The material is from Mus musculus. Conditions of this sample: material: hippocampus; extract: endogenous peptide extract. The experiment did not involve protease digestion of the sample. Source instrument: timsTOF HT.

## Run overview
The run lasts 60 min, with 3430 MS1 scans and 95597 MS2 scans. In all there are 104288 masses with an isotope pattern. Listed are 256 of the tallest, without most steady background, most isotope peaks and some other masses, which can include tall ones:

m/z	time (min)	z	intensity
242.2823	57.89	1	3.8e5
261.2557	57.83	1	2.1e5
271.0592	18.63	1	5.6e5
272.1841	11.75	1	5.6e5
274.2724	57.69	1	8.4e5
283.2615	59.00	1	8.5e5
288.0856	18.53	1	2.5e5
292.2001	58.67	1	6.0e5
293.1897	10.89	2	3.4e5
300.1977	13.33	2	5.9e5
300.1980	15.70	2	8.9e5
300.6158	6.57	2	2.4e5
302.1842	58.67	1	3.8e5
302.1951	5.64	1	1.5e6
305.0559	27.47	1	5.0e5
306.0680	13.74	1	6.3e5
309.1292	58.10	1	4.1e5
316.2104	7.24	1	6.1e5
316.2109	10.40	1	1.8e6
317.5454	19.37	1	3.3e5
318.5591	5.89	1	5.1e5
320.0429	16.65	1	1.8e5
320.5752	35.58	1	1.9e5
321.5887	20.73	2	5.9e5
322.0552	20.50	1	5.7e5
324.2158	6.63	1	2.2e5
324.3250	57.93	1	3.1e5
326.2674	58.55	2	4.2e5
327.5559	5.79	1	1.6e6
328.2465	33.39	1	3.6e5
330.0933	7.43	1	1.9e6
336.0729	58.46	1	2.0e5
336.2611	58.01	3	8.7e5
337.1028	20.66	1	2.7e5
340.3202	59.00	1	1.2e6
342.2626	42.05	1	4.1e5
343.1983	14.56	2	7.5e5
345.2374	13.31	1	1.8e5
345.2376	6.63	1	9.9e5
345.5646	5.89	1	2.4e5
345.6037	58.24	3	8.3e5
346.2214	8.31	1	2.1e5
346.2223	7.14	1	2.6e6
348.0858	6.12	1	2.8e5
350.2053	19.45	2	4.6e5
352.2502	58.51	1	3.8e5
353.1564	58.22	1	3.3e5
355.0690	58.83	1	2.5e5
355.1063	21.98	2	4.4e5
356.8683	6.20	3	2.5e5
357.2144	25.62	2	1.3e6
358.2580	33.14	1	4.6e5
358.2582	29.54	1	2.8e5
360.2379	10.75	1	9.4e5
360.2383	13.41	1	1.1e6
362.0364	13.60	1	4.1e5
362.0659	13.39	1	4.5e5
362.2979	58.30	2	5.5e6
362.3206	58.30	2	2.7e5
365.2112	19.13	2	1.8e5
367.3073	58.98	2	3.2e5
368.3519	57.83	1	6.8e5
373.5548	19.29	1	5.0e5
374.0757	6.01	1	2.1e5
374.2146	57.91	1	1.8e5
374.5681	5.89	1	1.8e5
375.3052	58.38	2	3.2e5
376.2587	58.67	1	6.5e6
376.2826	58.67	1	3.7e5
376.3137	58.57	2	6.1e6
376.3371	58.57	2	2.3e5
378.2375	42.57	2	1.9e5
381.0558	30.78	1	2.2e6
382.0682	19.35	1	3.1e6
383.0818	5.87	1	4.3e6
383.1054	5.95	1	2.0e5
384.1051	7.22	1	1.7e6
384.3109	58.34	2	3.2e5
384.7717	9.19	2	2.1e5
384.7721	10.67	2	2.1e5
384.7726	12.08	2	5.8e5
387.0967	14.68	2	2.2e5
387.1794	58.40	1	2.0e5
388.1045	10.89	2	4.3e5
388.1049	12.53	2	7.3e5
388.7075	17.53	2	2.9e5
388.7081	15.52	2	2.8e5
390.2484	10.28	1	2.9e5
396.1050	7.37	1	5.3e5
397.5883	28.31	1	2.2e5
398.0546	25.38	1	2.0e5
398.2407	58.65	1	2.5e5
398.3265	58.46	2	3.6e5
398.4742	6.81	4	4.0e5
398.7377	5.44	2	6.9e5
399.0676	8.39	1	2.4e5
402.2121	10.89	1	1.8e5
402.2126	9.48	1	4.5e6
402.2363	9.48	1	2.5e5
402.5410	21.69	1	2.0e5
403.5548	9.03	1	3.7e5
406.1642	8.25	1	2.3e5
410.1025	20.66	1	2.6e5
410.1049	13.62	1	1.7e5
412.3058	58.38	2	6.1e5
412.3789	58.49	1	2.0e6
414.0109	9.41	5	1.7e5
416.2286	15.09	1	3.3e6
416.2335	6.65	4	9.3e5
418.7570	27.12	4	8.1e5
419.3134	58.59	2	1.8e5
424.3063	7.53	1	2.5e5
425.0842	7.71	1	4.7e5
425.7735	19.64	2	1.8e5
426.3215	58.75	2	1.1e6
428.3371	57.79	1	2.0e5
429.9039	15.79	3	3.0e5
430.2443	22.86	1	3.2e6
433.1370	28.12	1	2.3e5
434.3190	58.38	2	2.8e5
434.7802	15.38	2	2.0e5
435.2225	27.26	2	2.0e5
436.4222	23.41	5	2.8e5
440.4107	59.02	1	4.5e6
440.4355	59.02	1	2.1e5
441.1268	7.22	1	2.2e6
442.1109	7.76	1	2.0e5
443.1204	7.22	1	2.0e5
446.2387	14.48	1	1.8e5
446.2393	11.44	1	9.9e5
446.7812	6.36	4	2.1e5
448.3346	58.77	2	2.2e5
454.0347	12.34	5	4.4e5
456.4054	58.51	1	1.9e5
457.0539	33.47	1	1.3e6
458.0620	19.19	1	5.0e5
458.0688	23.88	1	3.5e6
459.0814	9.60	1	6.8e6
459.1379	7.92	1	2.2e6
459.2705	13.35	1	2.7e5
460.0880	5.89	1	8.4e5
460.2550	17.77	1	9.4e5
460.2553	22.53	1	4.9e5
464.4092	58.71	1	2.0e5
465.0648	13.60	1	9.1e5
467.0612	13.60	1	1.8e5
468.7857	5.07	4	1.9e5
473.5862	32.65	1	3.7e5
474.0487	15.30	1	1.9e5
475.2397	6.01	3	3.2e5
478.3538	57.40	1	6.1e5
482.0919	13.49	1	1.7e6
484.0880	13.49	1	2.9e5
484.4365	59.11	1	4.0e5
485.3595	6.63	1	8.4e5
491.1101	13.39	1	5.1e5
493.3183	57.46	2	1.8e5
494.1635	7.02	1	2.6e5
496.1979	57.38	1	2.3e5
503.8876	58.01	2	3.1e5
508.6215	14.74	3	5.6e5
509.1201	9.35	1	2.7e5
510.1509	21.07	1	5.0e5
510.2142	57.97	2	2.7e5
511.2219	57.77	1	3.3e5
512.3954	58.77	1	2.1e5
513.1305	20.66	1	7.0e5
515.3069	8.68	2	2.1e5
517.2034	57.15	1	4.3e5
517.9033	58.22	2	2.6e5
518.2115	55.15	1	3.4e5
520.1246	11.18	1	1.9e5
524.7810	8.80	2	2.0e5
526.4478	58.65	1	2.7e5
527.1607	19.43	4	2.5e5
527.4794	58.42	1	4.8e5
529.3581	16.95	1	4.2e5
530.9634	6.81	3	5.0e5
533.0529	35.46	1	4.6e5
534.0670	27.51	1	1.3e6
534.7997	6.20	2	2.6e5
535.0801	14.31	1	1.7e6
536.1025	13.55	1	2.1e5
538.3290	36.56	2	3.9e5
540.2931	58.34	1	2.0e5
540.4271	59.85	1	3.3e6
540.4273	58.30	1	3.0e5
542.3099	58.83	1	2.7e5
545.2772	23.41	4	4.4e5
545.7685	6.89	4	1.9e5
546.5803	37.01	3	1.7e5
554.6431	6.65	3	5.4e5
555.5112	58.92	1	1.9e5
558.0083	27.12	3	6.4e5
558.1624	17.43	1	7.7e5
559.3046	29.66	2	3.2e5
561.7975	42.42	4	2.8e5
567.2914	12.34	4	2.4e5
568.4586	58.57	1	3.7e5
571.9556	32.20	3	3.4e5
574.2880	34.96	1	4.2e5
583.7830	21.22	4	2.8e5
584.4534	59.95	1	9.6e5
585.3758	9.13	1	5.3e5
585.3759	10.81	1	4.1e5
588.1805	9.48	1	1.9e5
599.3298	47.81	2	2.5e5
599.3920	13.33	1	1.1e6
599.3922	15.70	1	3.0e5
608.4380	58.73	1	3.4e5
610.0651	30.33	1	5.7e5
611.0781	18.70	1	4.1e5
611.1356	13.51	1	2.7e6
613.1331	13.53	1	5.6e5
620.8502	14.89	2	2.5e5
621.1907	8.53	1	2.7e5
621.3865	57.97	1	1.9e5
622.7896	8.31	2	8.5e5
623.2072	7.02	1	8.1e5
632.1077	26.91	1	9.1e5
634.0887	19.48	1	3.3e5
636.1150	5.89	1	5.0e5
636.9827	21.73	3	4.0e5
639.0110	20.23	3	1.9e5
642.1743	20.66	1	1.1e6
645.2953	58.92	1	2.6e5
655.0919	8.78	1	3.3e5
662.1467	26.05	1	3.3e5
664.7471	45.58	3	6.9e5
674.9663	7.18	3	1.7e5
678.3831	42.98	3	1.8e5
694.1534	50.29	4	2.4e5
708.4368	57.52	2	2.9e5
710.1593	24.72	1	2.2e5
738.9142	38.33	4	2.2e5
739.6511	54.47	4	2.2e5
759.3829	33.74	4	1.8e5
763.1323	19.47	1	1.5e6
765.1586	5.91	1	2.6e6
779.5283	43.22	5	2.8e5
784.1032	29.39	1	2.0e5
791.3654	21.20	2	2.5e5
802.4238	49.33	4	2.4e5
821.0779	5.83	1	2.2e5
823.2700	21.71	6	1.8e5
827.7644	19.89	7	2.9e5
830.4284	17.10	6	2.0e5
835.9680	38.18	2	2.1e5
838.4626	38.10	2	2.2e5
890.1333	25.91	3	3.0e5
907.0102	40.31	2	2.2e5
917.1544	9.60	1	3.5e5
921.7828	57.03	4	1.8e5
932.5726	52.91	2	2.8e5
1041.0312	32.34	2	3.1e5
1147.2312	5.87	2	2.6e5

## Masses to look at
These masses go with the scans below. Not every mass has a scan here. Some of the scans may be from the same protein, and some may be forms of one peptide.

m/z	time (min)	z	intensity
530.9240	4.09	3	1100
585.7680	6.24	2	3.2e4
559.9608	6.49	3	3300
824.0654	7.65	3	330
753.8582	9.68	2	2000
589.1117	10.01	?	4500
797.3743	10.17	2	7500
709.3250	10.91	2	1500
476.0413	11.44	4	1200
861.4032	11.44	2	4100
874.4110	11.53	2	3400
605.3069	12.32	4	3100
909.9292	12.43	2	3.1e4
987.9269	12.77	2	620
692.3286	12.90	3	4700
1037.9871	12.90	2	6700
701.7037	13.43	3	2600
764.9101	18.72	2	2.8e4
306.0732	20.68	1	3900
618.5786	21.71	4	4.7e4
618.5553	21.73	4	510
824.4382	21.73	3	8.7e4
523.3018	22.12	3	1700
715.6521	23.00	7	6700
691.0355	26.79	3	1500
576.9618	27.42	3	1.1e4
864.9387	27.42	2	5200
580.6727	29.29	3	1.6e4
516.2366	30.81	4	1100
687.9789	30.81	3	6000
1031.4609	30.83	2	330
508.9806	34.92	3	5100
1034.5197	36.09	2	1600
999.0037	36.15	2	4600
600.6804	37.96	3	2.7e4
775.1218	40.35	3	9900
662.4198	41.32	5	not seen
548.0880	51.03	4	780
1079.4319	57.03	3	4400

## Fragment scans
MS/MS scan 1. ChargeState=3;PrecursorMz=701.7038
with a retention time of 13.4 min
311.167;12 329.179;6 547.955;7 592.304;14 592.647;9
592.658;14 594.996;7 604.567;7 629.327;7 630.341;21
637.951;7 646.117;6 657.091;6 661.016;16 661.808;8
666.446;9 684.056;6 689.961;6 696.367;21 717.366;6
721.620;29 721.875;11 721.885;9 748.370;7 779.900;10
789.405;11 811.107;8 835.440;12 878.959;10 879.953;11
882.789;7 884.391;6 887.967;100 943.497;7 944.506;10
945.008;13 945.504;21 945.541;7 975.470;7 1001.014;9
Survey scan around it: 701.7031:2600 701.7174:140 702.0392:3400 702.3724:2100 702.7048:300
Annotation:
887.97  y15++
944.51  y16++ +L
329.18  b3+ +NTL
779.90  y13-H2O++
878.96  y15-H2O++
311.17  b3-H2O+
945.01  y16++ M+1
945.50  y16++ M+2
Ranked matches:
* NTLPTKETIEQEKRSEIS, probability 60%

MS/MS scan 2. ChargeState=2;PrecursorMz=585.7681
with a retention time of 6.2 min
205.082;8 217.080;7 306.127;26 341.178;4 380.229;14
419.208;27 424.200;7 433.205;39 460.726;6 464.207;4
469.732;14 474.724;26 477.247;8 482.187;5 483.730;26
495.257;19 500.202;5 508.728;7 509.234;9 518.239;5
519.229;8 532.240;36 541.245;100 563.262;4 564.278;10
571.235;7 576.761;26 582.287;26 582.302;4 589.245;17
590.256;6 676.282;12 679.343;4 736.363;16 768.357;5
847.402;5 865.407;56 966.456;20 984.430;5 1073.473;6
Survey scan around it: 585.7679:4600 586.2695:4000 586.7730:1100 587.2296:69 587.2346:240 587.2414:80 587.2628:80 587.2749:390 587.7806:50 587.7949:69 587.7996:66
Annotation:
205.08  y2+ +DA
306.13  y3+ +T
589.25  y6+ +PGE
676.28  y7+ +S
508.73  y10++ +PKD
1073.47  y11+ +G
380.23  b4+
495.26  b5+ +D
582.29  b6+ +S
679.34  b7+ +P
736.36  b8+ +G
865.41  b9+ +E
433.21  b9++
966.46  b10+ +T
483.73  b10++
541.25  b11++ +D
571.24  y6-H2O+
477.25  b5-H2O+
564.28  b6-H2O+
847.40  b9-H2O+
424.20  b9-H2O++
474.72  b10-H2O++
532.24  b11-H2O++
576.76  p-H2O++
217.08  int(TD)
500.20  int(PGETD)
509.23  y10++ M+1
Ranked matches:
* PGPKDSPGETDA, probability 99%

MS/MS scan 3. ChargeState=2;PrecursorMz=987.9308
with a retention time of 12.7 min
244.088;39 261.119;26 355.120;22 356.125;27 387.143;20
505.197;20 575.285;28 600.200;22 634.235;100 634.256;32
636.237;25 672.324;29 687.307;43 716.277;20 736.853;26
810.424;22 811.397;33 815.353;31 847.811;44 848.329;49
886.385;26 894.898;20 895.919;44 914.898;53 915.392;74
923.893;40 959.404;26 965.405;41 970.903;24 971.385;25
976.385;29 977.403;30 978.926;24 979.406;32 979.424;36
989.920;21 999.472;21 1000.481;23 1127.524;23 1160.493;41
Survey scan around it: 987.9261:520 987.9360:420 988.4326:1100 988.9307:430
Annotation:
261.12  y2+ +NQ
505.20  y4+ +DE
634.24  y5+ +E
848.33  y7+ +DV
976.39  y8+ +Q
1160.49  y10+ +AL
894.90  y15++
959.40  y16++ +E
815.35  b7+
886.39  b8+ +A
999.47  b9+ +L
1127.52  b10+ +Q
914.90  b16++
716.28  y6-NH3+
978.93  p-H2O++
979.42  p-NH3++
915.39  b16++ M+1
1000.48  b9+ M+1
Ranked matches:
* GEEQNKEALQDVEDENQ, probability 99%

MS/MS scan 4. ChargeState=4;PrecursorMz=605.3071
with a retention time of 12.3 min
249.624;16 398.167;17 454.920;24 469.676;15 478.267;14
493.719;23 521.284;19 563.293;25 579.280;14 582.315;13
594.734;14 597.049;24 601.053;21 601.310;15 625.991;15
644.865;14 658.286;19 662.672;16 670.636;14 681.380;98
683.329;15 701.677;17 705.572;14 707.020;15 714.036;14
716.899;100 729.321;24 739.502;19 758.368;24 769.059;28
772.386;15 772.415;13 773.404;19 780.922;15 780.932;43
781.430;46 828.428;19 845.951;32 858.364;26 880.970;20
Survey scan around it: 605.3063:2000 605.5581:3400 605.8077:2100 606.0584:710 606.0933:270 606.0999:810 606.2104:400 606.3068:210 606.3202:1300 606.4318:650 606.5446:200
Annotation:
681.38  y11++
716.90  y12++ +A
478.27  y12+++
780.93  y13++ +Q
880.97  y15++ +AE
625.99  y16+++ +D
707.02  y18+++ +DQ
658.29  b6+
729.32  b7+ +A
858.36  b8+ +E
493.72  b9++ +Q
772.42  y13-NH3++
398.17  b4-NH3+
601.05  p-NH3++++
601.31  p-NH3++++ M+1
781.43  y13++ M+1
Ranked matches:
* NGKDQDAEQAPEYRGRTELLK, probability 90%

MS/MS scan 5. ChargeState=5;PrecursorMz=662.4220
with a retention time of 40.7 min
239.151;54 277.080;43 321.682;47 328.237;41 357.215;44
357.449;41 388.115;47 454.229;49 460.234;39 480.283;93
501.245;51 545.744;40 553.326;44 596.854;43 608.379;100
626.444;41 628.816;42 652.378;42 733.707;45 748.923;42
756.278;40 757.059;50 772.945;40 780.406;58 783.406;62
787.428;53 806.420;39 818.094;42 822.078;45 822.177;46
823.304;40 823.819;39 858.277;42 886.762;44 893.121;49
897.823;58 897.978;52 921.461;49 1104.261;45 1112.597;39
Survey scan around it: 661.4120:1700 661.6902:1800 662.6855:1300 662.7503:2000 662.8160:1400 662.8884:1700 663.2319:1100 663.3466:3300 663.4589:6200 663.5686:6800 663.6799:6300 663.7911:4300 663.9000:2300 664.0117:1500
Annotation: none
Ranked matches: unassigned

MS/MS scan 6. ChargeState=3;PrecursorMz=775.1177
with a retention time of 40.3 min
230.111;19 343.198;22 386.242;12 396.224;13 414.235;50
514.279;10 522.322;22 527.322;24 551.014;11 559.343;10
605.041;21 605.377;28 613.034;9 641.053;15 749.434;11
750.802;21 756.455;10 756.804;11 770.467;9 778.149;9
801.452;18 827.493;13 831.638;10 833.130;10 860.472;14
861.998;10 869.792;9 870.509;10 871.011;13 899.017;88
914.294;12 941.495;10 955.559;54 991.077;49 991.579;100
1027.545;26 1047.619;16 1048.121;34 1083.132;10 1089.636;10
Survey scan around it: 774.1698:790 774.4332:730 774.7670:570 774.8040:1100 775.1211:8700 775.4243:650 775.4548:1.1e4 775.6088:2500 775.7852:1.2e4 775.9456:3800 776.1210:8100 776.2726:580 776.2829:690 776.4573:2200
Annotation:
801.45  y7+
1027.55  y9+ +PE
514.28  y9++
870.51  y16++
899.02  y17++ +G
955.56  y18++ +L
991.08  y19++ +A
1047.62  y20++ +L
1083.13  y21++ +A
230.11  b3+ +SAA
343.20  b4+ +L
414.24  b5+ +A
527.32  b6+ +L
862.00  y16-NH3++
396.22  b5-H2O+
386.24  a5+
871.01  y16++ M+1
991.58  y19++ M+1
1048.12  y20++ M+1
Ranked matches:
* SAALALGSSLALKLPETRGQVLQ, probability 90%

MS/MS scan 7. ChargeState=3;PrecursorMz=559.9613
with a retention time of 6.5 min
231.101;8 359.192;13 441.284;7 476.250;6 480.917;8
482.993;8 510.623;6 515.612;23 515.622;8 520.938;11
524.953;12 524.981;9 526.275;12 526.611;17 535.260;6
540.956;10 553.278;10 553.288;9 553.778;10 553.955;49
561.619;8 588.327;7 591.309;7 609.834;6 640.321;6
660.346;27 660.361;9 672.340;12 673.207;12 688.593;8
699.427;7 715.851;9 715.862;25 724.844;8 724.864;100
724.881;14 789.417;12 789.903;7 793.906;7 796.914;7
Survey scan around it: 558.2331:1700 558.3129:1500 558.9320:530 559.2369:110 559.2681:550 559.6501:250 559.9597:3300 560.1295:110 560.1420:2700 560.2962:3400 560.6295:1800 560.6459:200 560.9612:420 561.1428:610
Annotation:
591.31  y5+
553.28  y9++
660.35  y11++ +TI
724.86  y12++ +E
526.28  y13+++ +K
359.19  b3+ +TKE
715.86  y12-H2O++
553.96  p-H2O+++
526.61  y13+++ M+1
553.78  y9++ M+1
Ranked matches:
* TKETIEQEKRSEIS, probability 90%

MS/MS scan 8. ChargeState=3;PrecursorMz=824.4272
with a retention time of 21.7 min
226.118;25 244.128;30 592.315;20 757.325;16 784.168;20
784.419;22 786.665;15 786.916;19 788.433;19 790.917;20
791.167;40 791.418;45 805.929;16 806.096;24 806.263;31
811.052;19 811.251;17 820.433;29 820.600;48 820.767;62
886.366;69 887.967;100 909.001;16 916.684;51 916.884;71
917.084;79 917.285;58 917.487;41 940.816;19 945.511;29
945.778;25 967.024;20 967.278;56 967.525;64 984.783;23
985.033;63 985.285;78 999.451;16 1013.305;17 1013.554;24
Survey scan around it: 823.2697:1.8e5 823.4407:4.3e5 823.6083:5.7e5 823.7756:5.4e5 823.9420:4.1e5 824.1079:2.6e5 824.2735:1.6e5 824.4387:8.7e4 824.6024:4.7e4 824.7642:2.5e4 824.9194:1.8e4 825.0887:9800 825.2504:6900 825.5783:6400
Annotation:
887.97  y15++
Ranked matches:
* [Gln->pyro-Glu]-QEKNTLPTKETIEQEKRSEIS, probability 60%

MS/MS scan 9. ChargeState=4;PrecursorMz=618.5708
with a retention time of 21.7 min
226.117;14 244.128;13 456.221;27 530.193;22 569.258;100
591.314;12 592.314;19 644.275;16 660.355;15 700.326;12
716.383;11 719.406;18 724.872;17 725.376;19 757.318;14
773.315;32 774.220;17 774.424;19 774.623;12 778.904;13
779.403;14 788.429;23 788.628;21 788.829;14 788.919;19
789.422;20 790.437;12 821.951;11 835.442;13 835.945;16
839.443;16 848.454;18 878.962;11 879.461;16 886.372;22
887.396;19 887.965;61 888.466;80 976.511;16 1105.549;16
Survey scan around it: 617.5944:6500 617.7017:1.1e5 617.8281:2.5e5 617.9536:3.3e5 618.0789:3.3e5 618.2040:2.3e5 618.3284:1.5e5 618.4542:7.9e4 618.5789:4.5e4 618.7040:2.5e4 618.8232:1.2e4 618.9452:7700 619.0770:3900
Against scan 7, this peptide measures about 793.39 Da heavier. The peaks in common include that scan's y5+, y11++ and y12++.
Annotation:
591.31  y5+
719.41  y6+ +K
848.45  y7+ +E
976.51  y8+ +Q
1105.55  y9+ +E
660.36  y11++ +TI
724.87  y12++ +E
788.92  y13++ +K
839.44  y14++ +T
887.97  y15++ +P
592.31  y15+++
789.42  b20+++
878.96  y15-H2O++
879.46  y15-NH3++
725.38  y12++ M+1
888.47  y15++ M+1
Ranked matches:
* [Gln->pyro-Glu]-QEKNTLPTKETIEQEKRSEIS, probability 99%

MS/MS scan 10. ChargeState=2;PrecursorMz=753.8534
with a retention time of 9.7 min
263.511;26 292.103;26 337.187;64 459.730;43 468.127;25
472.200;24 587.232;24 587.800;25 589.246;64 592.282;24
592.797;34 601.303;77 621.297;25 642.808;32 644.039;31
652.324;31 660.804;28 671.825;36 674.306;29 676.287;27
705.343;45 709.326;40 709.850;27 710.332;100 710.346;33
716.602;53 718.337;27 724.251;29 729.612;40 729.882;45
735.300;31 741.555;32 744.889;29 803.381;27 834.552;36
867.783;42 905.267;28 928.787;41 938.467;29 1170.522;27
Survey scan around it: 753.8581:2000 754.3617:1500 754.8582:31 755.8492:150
Compared with scan 2, this peptide measures about 336.17 Da heavier. The peaks in common include that scan's y6+ and y7+. Shifted by that mass, divided by the ion's charge: scan 2's b9++ to 601.30 (b13++ here), b11++ to 709.33 (b15++ here).
Annotation:
589.25  y6+
676.29  y7+ +S
1170.52  y12+
621.30  y13++ +A
705.34  y15++ +PA
337.19  b4+
459.73  b10++
601.30  b13++ +PGE
709.33  b15++ +TD
592.28  b13-H2O++
642.81  b14-H2O++
Ranked matches:
* PPAAPGPKDSPGETDA, probability 90%

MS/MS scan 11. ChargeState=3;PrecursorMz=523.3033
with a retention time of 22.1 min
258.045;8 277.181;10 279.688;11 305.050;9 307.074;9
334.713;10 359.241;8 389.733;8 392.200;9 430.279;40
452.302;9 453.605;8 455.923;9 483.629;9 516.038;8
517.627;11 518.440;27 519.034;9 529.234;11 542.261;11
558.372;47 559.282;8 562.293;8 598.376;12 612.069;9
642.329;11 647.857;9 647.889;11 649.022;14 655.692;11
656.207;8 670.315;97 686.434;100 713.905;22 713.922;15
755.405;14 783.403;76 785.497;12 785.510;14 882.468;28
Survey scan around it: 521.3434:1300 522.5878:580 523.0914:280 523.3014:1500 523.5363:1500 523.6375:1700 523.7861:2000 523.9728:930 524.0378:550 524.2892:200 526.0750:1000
Annotation:
359.24  y3+ +RLA
430.28  y4+ +A
558.37  y5+ +K
279.69  y5++
686.43  y6+ +Q
785.50  y7+ +V
713.91  y12++
542.26  b4+
670.32  b5+ +Q
783.40  b6+ +L
392.20  b6++
882.47  b7+ +V
647.89  y11-NH3++
755.41  a6+
517.63  p-NH3+++
529.23  int(DREQ)
Ranked matches:
* [Acetyl]-VDREQLVQKARLA, probability 99%

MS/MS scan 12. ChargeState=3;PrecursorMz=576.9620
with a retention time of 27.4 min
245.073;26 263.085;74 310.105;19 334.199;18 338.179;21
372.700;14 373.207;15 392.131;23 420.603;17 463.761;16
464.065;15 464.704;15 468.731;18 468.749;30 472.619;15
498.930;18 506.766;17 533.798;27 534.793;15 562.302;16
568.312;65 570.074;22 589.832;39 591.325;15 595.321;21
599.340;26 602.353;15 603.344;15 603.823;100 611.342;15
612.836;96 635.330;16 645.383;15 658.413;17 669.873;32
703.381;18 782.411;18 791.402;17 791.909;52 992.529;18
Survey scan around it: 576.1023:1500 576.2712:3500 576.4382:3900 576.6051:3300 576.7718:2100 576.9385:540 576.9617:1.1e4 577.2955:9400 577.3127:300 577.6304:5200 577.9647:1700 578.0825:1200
Annotation:
263.09  y2+ +DE
392.13  y3+ +E
338.18  b3+ +SHL
533.80  b10++
612.84  b12++ +SA
791.40  b15++ +LED
245.07  y2-H2O+
568.31  b11-H2O++
603.82  b12-H2O++
782.41  b15-H2O++
373.21  int(LTSA)
Ranked matches:
* SHLTDKGILTSALEDE, probability 90%

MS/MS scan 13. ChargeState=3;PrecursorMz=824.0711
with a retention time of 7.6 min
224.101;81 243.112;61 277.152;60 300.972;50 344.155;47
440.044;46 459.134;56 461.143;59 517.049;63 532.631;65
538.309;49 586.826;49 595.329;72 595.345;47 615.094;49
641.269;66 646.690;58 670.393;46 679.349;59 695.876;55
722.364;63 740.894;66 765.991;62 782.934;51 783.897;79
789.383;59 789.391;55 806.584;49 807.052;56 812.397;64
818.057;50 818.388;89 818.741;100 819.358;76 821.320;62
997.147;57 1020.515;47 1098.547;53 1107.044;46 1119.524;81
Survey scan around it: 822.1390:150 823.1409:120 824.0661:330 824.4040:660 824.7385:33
Annotation:
243.11  y2+ +HS
344.16  y3+ +T
819.36  y8+
641.27  y13++
277.15  b2+ +LY
595.35  b10++
695.88  b12++ +SN
1020.52  b19++
586.83  b10-NH3++
818.06  p-H2O+++
818.39  p-NH3+++
Ranked matches:
* LYIKRAQTTNSNSSSSSDVSTHS, probability 90%

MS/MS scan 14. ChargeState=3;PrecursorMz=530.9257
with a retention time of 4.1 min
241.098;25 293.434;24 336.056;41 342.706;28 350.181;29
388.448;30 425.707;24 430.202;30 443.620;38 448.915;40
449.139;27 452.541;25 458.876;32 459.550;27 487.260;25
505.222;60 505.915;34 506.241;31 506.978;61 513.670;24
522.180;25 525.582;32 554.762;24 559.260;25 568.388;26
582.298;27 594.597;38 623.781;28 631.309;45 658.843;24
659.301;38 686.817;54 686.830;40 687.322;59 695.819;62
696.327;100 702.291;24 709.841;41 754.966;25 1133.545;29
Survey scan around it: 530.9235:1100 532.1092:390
Annotation:
505.22  y5+
1133.55  y10+
631.31  y11++ +Q
695.82  y12++ +E
430.20  y4-H2O+
686.82  y12-H2O++
687.32  y12-NH3++
696.33  y12++ M+1
Ranked matches:
* SIEQKEENKGGEDK, probability 85%

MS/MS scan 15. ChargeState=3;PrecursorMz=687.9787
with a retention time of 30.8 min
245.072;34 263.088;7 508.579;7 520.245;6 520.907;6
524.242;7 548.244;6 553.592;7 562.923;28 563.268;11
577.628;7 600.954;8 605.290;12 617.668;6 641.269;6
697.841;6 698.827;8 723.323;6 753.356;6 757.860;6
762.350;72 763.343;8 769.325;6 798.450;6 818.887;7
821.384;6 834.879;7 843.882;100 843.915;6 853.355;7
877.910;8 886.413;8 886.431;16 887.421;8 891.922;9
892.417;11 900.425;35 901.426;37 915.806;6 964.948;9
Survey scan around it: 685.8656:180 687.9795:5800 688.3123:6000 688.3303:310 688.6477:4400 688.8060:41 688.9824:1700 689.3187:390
Annotation:
263.09  y2+ +ED
723.32  b6+
548.24  b9++ +EKD
762.35  b12++ +LWE
843.88  b13++ +Y
900.43  b14++ +I
964.95  b15++ +E
834.88  b13-H2O++
Ranked matches:
* HVHEGYEKDLWEYIED, probability 90%

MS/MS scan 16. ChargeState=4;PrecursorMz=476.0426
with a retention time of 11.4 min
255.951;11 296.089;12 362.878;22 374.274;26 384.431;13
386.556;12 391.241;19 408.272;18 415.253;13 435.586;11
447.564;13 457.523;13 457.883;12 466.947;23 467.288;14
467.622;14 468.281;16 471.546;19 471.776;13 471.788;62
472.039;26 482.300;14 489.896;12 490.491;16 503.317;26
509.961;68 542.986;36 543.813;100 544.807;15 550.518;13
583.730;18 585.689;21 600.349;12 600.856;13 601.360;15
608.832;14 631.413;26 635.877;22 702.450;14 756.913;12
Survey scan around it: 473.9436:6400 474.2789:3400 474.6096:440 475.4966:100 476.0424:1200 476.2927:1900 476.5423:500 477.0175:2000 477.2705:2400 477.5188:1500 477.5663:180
Annotation:
374.27  y3+ +VKK
503.32  y4+ +E
631.41  y5+ +K
702.45  y6+ +A
408.27  y7++ +I
543.81  b10++
362.88  b10+++
600.35  b11++ +I
635.88  b12++ +A
466.95  b13+++ +K
509.96  b14+++ +E
542.99  b15+++ +V
585.69  b16+++ +K
471.55  p-H2O++++
471.79  p-NH3++++
472.04  p-NH3++++ M+1
600.86  b11++ M+1
601.36  b11++ M+2
Ranked matches:
* RAAFIRGAKDIAKEVKK, probability 90%

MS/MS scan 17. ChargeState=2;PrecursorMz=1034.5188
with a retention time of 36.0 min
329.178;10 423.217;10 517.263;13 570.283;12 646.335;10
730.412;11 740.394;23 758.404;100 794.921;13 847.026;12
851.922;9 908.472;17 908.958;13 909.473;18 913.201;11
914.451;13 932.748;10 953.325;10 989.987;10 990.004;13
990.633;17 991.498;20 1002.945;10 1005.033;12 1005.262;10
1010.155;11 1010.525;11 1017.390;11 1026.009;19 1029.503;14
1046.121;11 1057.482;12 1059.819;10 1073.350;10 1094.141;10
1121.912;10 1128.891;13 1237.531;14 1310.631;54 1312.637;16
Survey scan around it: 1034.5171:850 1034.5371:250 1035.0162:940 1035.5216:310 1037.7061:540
Annotation:
423.22  y4+
1310.63  y12+
329.18  b4+
517.26  b6+ +TS
758.40  b9+ +AGI
851.92  b18++
908.47  b19++ +L
990.00  b20++ +Y
570.28  b7-H2O+
740.39  b9-H2O+
730.41  a9+
1026.01  p-NH3++
Ranked matches:
* AGISTSAGIPDFRSPSTGLYA, probability 90%

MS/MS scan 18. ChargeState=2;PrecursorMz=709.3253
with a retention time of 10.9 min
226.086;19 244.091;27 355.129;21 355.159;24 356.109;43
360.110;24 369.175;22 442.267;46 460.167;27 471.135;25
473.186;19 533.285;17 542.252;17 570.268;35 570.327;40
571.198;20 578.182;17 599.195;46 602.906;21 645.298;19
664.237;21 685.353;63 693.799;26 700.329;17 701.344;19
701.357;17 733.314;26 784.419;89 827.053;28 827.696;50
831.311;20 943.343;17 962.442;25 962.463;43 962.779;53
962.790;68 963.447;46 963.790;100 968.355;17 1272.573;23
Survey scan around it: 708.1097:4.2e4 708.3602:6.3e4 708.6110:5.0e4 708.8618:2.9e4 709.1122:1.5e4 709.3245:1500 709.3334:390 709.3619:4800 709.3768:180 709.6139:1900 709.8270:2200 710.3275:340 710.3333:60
Annotation:
442.27  b4+
570.33  b5+ +Q
685.35  b6+ +D
784.42  b7+ +V
244.09  y2-NH3+
831.31  y7-NH3+
570.27  b10-H2O++
700.33  p-H2O++
473.19  int(VEDE)
Ranked matches:
* KEALQDVEDENQ, probability 90%

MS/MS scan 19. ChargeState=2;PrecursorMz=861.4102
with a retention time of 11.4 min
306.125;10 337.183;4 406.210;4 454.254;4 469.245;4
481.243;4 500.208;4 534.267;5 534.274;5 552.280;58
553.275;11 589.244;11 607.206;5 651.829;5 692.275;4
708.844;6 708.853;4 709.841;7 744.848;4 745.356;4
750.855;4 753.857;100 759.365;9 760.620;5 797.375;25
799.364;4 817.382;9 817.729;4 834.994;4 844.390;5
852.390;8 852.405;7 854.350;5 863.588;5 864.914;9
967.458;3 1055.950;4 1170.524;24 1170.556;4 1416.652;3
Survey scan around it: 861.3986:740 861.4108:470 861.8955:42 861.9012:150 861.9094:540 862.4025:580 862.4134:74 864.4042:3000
Relative to scan 10, this peptide measures about 215.11 Da heavier. Shared peaks include that scan's y6+ and y12+. Shifted by that mass, divided by the ion's charge: that scan's b13++ to 708.84 (b16++ here).
Annotation:
306.13  y3+ +TDA
589.24  y6+ +PGE
1170.52  y12+
753.86  y16++
797.38  y17++ +S
481.24  b6+
552.28  b7+ +A
1416.65  b16+
708.84  b16++
759.37  b17++ +T
500.21  y10-NH3++
744.85  y16-H2O++
745.36  y16-NH3++
534.27  b7-H2O+
750.86  b17-NH3++
852.39  p-H2O++
Ranked matches:
* GASPPAAPGPKDSPGETDA, probability 90%

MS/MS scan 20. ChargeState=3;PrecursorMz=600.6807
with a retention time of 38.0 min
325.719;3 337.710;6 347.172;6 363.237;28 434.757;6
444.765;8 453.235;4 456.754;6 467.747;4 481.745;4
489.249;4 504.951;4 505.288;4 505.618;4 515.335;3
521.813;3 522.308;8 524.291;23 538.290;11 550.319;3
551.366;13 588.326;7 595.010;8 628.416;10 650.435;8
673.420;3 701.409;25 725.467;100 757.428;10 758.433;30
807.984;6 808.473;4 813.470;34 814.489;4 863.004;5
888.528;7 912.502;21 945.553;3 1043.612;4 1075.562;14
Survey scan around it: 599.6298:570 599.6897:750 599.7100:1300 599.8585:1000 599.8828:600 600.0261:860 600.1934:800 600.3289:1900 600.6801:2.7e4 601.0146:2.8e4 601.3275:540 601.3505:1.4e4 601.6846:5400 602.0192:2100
Annotation:
515.34  y5+
628.42  y6+ +I
725.47  y7+ +P
363.24  y7++
888.53  y8+ +Y
444.77  y8++
945.55  y9+ +G
521.81  y10++ +P
550.32  y11++ +G
807.98  y15++
489.25  b4+
588.33  b5+ +V
701.41  b6+ +I
758.43  b7+ +G
912.50  b9+ +PG
456.75  b9++
1075.56  b10+ +Y
538.29  b10++
813.47  b15++
863.00  b16++ +V
673.42  a6+
595.01  p-NH3+++
551.37  int(PIRAL)
650.44  int(PIRALV)
Ranked matches:
* GQFRVIGPGYPIRALVG, probability 99%

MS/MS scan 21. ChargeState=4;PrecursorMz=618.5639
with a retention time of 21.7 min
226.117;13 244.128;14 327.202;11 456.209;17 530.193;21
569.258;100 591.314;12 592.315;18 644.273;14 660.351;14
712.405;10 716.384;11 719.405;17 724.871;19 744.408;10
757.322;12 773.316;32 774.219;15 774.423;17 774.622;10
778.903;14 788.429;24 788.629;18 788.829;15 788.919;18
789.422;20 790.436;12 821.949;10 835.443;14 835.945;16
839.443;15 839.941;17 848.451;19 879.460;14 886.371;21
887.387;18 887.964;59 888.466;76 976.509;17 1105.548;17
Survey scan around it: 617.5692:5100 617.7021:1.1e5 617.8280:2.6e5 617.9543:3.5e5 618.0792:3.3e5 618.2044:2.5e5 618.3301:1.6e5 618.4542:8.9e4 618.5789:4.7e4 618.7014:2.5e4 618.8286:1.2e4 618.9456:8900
Same precursor as scan 9 and at about the same time. The peaks in common include scan 9's y8+, y9+, y11++, y12++, y13++, y14++, y15++ and y15+++.
Annotation:
591.31  y5+
719.41  y6+ +K
848.45  y7+ +E
976.51  y8+ +Q
1105.55  y9+ +E
660.35  y11++ +TI
724.87  y12++ +E
788.92  y13++ +K
839.44  y14++ +T
887.96  y15++ +P
592.32  y15+++
744.41  y19+++
789.42  b20+++
879.46  y15-NH3++
839.94  y14++ M+1
888.47  y15++ M+1
Ranked matches:
* [Gln->pyro-Glu]-QEKNTLPTKETIEQEKRSEIS, probability 90%

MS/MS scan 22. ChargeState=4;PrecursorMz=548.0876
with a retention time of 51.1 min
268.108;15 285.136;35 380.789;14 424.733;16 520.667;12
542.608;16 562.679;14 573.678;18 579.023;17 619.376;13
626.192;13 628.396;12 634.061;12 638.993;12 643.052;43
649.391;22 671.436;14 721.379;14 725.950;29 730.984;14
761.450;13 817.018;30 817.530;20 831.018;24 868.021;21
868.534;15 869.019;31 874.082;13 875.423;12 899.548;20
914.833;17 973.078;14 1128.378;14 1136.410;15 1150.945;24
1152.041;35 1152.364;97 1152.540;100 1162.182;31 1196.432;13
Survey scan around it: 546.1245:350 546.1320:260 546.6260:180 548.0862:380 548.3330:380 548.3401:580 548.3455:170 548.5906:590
Annotation:
285.14  b2+ +FH
868.02  b15++
973.08  b17++ +PI
761.45  b13-NH3++
Ranked matches:
* FHTAPVRSLFLLRPVPILL, probability 60%

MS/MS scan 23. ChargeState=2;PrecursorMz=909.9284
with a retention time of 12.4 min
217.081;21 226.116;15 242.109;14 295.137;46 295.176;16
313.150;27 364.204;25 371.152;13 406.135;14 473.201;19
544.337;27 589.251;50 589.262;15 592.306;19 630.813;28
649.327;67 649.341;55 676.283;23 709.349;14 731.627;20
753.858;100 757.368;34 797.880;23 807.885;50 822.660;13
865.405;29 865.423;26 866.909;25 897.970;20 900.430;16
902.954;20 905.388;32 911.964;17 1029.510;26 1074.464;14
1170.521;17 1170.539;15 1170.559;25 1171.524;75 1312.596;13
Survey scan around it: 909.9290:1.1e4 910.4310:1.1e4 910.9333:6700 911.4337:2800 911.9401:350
Relative to scan 19, the neutral mass is about 97.04 Da heavier. Recurring here: that scan's y6+, y12+ and y16++. Moved by the same mass, divided by the ion's charge: that scan's b7+ to 649.33 (b8+ here), b16++ to 757.37 (b17++ here), b17++ to 807.89 (b18++ here).
Annotation:
589.25  y6+
676.28  y7+ +S
1170.52  y12+
1312.60  y14+ +AA
753.86  y16++ +PP
226.12  b3+ +PGA
313.15  b4+ +S
649.33  b8+
757.37  b17++
807.89  b18++ +T
865.41  b19++ +D
295.14  b4-H2O+
217.08  int(TD)
371.15  int(SPGE)
Ranked matches:
* PGASPPAAPGPKDSPGETDA, probability 90%

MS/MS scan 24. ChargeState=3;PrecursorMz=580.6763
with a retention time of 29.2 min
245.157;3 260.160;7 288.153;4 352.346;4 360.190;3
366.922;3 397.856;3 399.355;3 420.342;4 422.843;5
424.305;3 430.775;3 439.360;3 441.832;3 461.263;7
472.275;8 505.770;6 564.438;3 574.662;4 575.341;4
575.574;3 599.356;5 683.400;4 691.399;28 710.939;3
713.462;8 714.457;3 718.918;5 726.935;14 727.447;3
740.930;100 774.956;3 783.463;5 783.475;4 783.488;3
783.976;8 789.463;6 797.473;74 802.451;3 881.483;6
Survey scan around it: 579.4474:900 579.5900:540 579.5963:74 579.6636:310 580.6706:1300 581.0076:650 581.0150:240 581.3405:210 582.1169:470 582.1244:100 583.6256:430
Annotation:
260.16  y2+ +LQ
726.94  y13++
783.48  y14++ +L
288.15  b3+ +SSL
472.28  b5+ +AL
713.46  b7+ +KL
691.40  b13++
740.93  b14++ +V
797.47  b15++ +L
505.77  y9-NH3++
774.96  y14-NH3++
574.66  p-H2O+++
Ranked matches:
* SSLALKLPETRGQVLQ, probability 90%

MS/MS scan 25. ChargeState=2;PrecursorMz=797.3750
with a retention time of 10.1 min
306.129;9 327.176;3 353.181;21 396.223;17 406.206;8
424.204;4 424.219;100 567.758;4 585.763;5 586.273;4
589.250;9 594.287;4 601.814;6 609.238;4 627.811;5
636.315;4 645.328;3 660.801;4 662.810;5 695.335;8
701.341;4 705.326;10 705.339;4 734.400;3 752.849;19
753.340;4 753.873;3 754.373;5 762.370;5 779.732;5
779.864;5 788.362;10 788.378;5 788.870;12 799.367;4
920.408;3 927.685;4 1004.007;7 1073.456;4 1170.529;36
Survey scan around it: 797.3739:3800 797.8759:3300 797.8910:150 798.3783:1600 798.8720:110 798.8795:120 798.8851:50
Against scan 10, this peptide measures about 87.04 Da heavier. Shared peaks include scan 10's y6+, y12+ and y15++. Shifted by that mass, divided by the ion's charge: scan 10's b4+ to 424.22 (b5+ here), b15++ to 752.85 (b16++ here).
Annotation:
306.13  y3+ +TDA
589.25  y6+ +PGE
1170.53  y12+
585.76  y12++
705.33  y15++ +PAA
353.18  b4+
424.22  b5+ +A
695.34  b15++
752.85  b16++ +D
406.21  b5-H2O+
396.22  a5+
788.36  p-H2O++
788.87  p-NH3++
Ranked matches:
* SPPAAPGPKDSPGETDA, probability 99%

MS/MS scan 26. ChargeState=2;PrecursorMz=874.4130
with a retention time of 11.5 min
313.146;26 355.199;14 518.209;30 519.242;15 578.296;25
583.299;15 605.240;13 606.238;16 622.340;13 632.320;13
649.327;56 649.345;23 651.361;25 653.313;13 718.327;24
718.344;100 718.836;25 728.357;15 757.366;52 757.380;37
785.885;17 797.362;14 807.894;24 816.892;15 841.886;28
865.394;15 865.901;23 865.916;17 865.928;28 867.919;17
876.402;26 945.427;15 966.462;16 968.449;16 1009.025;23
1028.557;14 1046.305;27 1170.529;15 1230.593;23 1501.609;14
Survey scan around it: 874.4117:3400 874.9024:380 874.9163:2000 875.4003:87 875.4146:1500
Compared with scan 23, this peptide measures about 71.03 Da lighter. Shared peaks include scan 23's b4+, b8+, b17++ and b18++. Moved by the same mass, divided by the ion's charge: that scan's y6+ to 518.21 (y5+ here), y7+ to 605.24 (y6+ here), y16++ to 718.34 (y15++ here).
Annotation:
518.21  y5+
605.24  y6+ +S
945.43  y9+ +PKD
1170.53  y12+ +APG
718.34  y15++ +PPA
797.36  y17++ +AS
313.15  b4+
578.30  b7+ +PPA
649.33  b8+ +A
1028.56  b12+
1230.59  b14+ +DS
757.37  b17++ +PGE
807.89  b18++ +T
816.89  y18-H2O++
865.39  p-H2O++
865.90  p-NH3++
Ranked matches:
* PGASPPAAPGPKDSPGETD, probability 99%

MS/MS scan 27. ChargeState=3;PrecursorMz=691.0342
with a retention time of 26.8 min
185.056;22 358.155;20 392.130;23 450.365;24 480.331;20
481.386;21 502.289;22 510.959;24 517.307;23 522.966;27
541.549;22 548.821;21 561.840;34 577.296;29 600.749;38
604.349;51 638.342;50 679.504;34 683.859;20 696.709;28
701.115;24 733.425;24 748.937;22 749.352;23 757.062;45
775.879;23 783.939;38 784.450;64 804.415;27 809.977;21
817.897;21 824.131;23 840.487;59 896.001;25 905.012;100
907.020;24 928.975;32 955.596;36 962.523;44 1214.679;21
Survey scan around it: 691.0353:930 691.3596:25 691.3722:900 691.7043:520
Compared with scan 12, the neutral mass is about 342.22 Da heavier. The peaks in common include that scan's y3+. Moved by the same mass, divided by the ion's charge: scan 12's b12++ to 783.94 (b15++ here), b15++ to 962.52 (b18++ here).
Annotation:
392.13  y3+ +EDE
928.98  y17++
783.94  b15++
840.49  b16++ +L
905.01  b17++ +E
962.52  b18++ +D
896.00  b17-H2O++
Ranked matches:
* TLKSHLTDKGILTSALEDE, probability 90%

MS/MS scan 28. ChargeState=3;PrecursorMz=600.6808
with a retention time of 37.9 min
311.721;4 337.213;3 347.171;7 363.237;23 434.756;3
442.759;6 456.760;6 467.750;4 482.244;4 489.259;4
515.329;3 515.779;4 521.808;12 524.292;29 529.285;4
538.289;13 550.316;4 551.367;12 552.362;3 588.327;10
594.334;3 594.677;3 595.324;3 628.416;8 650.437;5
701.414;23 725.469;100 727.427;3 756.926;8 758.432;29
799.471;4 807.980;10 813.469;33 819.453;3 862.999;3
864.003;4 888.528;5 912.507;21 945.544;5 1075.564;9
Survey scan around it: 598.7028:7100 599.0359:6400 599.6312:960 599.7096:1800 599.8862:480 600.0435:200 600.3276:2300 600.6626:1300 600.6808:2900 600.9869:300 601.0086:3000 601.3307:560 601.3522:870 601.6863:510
The same precursor as scan 20 and at about the same time. The peaks in common include that scan's y6+, y7+, y7++, y8+, y9+, y10++, y11++ and y15++.
Annotation:
515.33  y5+
628.42  y6+ +I
725.47  y7+ +P
363.24  y7++
888.53  y8+ +Y
945.54  y9+ +G
521.81  y10++ +P
550.32  y11++ +G
807.98  y15++
489.26  b4+
588.33  b5+ +V
701.41  b6+ +I
758.43  b7+ +G
912.51  b9+ +PG
456.76  b9++
1075.56  b10+ +Y
538.29  b10++
756.93  b14++
813.47  b15++ +L
863.00  b16++ +V
799.47  y15-NH3++
529.29  b10-H2O++
594.68  p-H2O+++
551.37  int(PIRAL)
650.44  int(PIRALV)
Ranked matches:
* GQFRVIGPGYPIRALVG, probability 99%

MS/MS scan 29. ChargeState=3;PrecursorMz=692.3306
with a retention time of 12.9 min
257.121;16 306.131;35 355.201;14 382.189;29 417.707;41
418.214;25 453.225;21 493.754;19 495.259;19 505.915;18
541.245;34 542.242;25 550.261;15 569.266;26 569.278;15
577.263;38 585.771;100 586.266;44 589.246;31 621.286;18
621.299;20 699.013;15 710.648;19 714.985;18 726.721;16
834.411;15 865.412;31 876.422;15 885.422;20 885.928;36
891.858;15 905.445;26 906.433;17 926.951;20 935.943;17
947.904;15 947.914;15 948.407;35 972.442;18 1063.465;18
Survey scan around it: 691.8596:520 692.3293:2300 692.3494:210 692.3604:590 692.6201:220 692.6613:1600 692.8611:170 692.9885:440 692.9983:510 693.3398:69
Compared with scan 23, this peptide measures about 256.13 Da heavier. Recurring here: that scan's y6+. Shifted by that mass, divided by the ion's charge: scan 23's b4+ to 569.27 (b6+ here), b8+ to 905.45 (b10+ here), b17++ to 885.42 (b19++ here), b18++ to 935.94 (b20++ here).
Annotation:
306.13  y3+ +TDA
589.25  y6+ +PGE
585.77  y12++
621.29  y13++ +A
257.12  b2+ +QQ
569.27  b6+
834.41  b9+ +PPA
905.45  b10+ +A
885.42  b19++
935.94  b20++ +T
577.26  y12-NH3++
876.42  b19-H2O++
926.95  b20-H2O++
495.26  int(PGPKD)
885.93  b19++ M+1
Ranked matches:
* QQPGASPPAAPGPKDSPGETDA, probability 90%

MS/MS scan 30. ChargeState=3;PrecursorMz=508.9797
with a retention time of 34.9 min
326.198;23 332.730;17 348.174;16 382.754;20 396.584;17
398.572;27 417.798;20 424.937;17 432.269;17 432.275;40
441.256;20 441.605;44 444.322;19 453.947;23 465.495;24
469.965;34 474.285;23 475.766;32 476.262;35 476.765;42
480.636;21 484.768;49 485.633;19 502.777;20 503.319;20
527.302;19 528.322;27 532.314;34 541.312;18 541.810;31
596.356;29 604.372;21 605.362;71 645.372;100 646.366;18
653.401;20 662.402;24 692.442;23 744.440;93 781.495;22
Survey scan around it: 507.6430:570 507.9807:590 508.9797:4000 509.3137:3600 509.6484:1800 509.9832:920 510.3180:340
Annotation:
444.32  y4+
781.50  y7+ +HSL
645.37  b5+
744.44  b6+ +V
441.26  b7++ +H
484.77  b8++ +S
541.31  b9++ +L
605.36  b10++ +K
432.27  y8-NH3++
475.77  b8-H2O++
476.26  b8-NH3++
532.31  b9-H2O++
596.36  b10-H2O++
476.77  b8-NH3++ M+1
Ranked matches:
* RVLFEVHSLKLLA, probability 99%

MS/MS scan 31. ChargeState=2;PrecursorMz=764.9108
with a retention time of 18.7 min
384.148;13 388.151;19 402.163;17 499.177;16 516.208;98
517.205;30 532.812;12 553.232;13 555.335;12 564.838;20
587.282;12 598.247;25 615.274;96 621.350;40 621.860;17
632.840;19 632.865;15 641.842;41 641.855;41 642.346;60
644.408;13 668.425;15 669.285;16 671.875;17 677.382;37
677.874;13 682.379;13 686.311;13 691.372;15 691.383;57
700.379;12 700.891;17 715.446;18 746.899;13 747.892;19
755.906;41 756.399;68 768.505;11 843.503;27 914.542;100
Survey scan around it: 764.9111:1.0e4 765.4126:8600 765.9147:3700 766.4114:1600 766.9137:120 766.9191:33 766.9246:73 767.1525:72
Annotation:
644.41  y5+
715.45  y6+ +A
843.50  y7+ +Q
914.54  y8+ +A
621.35  y11++ +NNV
671.88  y12++ +T
700.38  y13++ +G
402.16  b4+
516.21  b5+ +N
615.27  b6+ +V
686.31  b7+ +A
641.84  b12++
691.38  b13++ +V
384.15  b4-H2O+
499.18  b5-NH3+
598.25  b6-NH3+
669.29  b7-NH3+
632.84  b12-H2O++
682.38  b13-H2O++
587.28  a6+
755.91  p-H2O++
756.40  p-NH3++
642.35  b12++ M+1
Ranked matches:
* [Acetyl]-SGTNNVAQARKLVE, probability 99%

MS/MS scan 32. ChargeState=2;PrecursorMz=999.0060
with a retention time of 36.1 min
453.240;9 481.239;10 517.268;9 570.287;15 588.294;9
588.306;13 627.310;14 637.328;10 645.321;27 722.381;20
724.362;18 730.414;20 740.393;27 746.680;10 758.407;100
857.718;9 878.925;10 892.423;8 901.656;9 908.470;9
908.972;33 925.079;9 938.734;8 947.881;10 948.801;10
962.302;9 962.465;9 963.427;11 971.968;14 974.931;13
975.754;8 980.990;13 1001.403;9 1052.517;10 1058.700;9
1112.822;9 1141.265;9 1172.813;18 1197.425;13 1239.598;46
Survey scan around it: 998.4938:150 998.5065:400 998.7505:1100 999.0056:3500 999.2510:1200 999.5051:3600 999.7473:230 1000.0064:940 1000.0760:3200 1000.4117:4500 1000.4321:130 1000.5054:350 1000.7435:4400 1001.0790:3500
Compared with scan 17, this peptide measures about 71.03 Da lighter. The peaks in common include scan 17's b6+, b9+ and b19++. Moved by the same mass: that scan's y12+ to 1239.60 (y11+ here).
Annotation:
453.24  y4+
637.33  y6+ +PS
724.36  y7+ +S
1239.60  y11+
517.27  b6+
588.29  b7+ +A
645.32  b8+ +G
758.41  b9+ +I
908.47  b19++
570.29  b7-H2O+
627.31  b8-H2O+
740.39  b9-H2O+
730.41  a9+
Ranked matches:
* AGISTSAGIPDFRSPSTGLY, probability 90%

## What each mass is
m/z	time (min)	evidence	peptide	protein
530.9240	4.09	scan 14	SIEQKEENKGGEDK	Ywhae
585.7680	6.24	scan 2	PGPKDSPGETDA	Gls
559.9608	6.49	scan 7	TKETIEQEKRSEIS	Tmsb10
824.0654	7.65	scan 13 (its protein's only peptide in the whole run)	LYIKRAQTTNSNSSSSSDVSTHS	Clasp1 (rests on one peptide)
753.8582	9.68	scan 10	PPAAPGPKDSPGETDA	Gls
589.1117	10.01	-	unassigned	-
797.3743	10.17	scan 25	SPPAAPGPKDSPGETDA	Gls
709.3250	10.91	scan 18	KEALQDVEDENQ	Ywhae
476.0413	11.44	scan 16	RAAFIRGAKDIAKEVKK	Sv2a
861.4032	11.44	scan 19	GASPPAAPGPKDSPGETDA	Gls
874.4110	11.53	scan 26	PGASPPAAPGPKDSPGETD	Gls
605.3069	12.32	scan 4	NGKDQDAEQAPEYRGRTELLK	Mog
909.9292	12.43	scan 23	PGASPPAAPGPKDSPGETDA	Gls
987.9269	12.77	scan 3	GEEQNKEALQDVEDENQ	Ywhae
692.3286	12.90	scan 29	QQPGASPPAAPGPKDSPGETDA	Gls
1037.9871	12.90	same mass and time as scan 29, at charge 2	QQPGASPPAAPGPKDSPGETDA	Gls
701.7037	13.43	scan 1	NTLPTKETIEQEKRSEIS (uncertain)	Tmsb10, if the peptide is right
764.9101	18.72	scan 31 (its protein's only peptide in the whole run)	[Acetyl]-SGTNNVAQARKLVE	Gng7 (rests on one peptide)
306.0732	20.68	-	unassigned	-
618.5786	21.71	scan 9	[Gln->pyro-Glu]-QEKNTLPTKETIEQEKRSEIS	Tmsb10
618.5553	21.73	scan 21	[Gln->pyro-Glu]-QEKNTLPTKETIEQEKRSEIS	Tmsb10
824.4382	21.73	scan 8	[Gln->pyro-Glu]-QEKNTLPTKETIEQEKRSEIS (uncertain)	Tmsb10, if the peptide is right
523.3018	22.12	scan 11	[Acetyl]-VDREQLVQKARLA	Ywhag
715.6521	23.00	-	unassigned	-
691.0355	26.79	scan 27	TLKSHLTDKGILTSALEDE	Cds2
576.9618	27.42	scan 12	SHLTDKGILTSALEDE	Cds2
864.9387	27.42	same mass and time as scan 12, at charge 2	SHLTDKGILTSALEDE	Cds2
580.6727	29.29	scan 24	SSLALKLPETRGQVLQ	Sv2a
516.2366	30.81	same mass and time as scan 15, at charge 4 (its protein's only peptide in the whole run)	HVHEGYEKDLWEYIED	Arih1 (rests on one peptide)
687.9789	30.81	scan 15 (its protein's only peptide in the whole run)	HVHEGYEKDLWEYIED	Arih1 (rests on one peptide)
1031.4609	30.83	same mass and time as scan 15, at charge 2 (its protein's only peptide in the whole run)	HVHEGYEKDLWEYIED	Arih1 (rests on one peptide)
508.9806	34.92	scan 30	RVLFEVHSLKLLA	Nrbp2
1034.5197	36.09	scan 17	AGISTSAGIPDFRSPSTGLYA	Sirt2
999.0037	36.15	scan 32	AGISTSAGIPDFRSPSTGLY	Sirt2
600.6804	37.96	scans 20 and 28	GQFRVIGPGYPIRALVG	Mog
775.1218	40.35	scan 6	SAALALGSSLALKLPETRGQVLQ	Sv2a
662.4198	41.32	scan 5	unassigned	-
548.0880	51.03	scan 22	FHTAPVRSLFLLRPVPILL (uncertain)	Pisd, if the peptide is right
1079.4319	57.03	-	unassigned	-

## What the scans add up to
- Scans 2, 10, 19, 23, 25, 26 and 29: 7 peptides of Glutaminase kidney isoform, mitochondrial (Gls, D3Z7P3). These scans cover residues 98-119 of its 674 residues.
- Scans 3, 14 and 18: 3 peptides of 14-3-3 protein epsilon (Ywhae, P62259). These scans cover residues 65-78 and 239-255 of its 255 residues.
- Scans 4, 20 and 28: 2 peptides of Myelin-oligodendrocyte glycoprotein (Mog, Q61885). These scans cover residues 29-45 and 81-101 of its 246 residues.
- Scans 6, 16 and 24: 3 peptides of Synaptic vesicle glycoprotein 2A (Sv2a, Q9JIS5). These scans cover residues 8-24 and 720-742 of its 742 residues.
- Scans 7, 9 and 21: 2 peptides of Thymosin beta-10 (Tmsb10, Q6ZWY8). These scans cover residues 24-44 of its 44 residues. Scans 1 and 8 may belong here too.
- Scans 12 and 27: 2 peptides of Phosphatidate cytidylyltransferase 2 (Cds2, Q99L43). These scans cover residues 426-444 of its 444 residues.
- Scans 17 and 32: 2 peptides of NAD-dependent protein deacetylase sirtuin-2 (Sirt2, Q8VDQ8). These scans cover residues 85-105 of its 389 residues.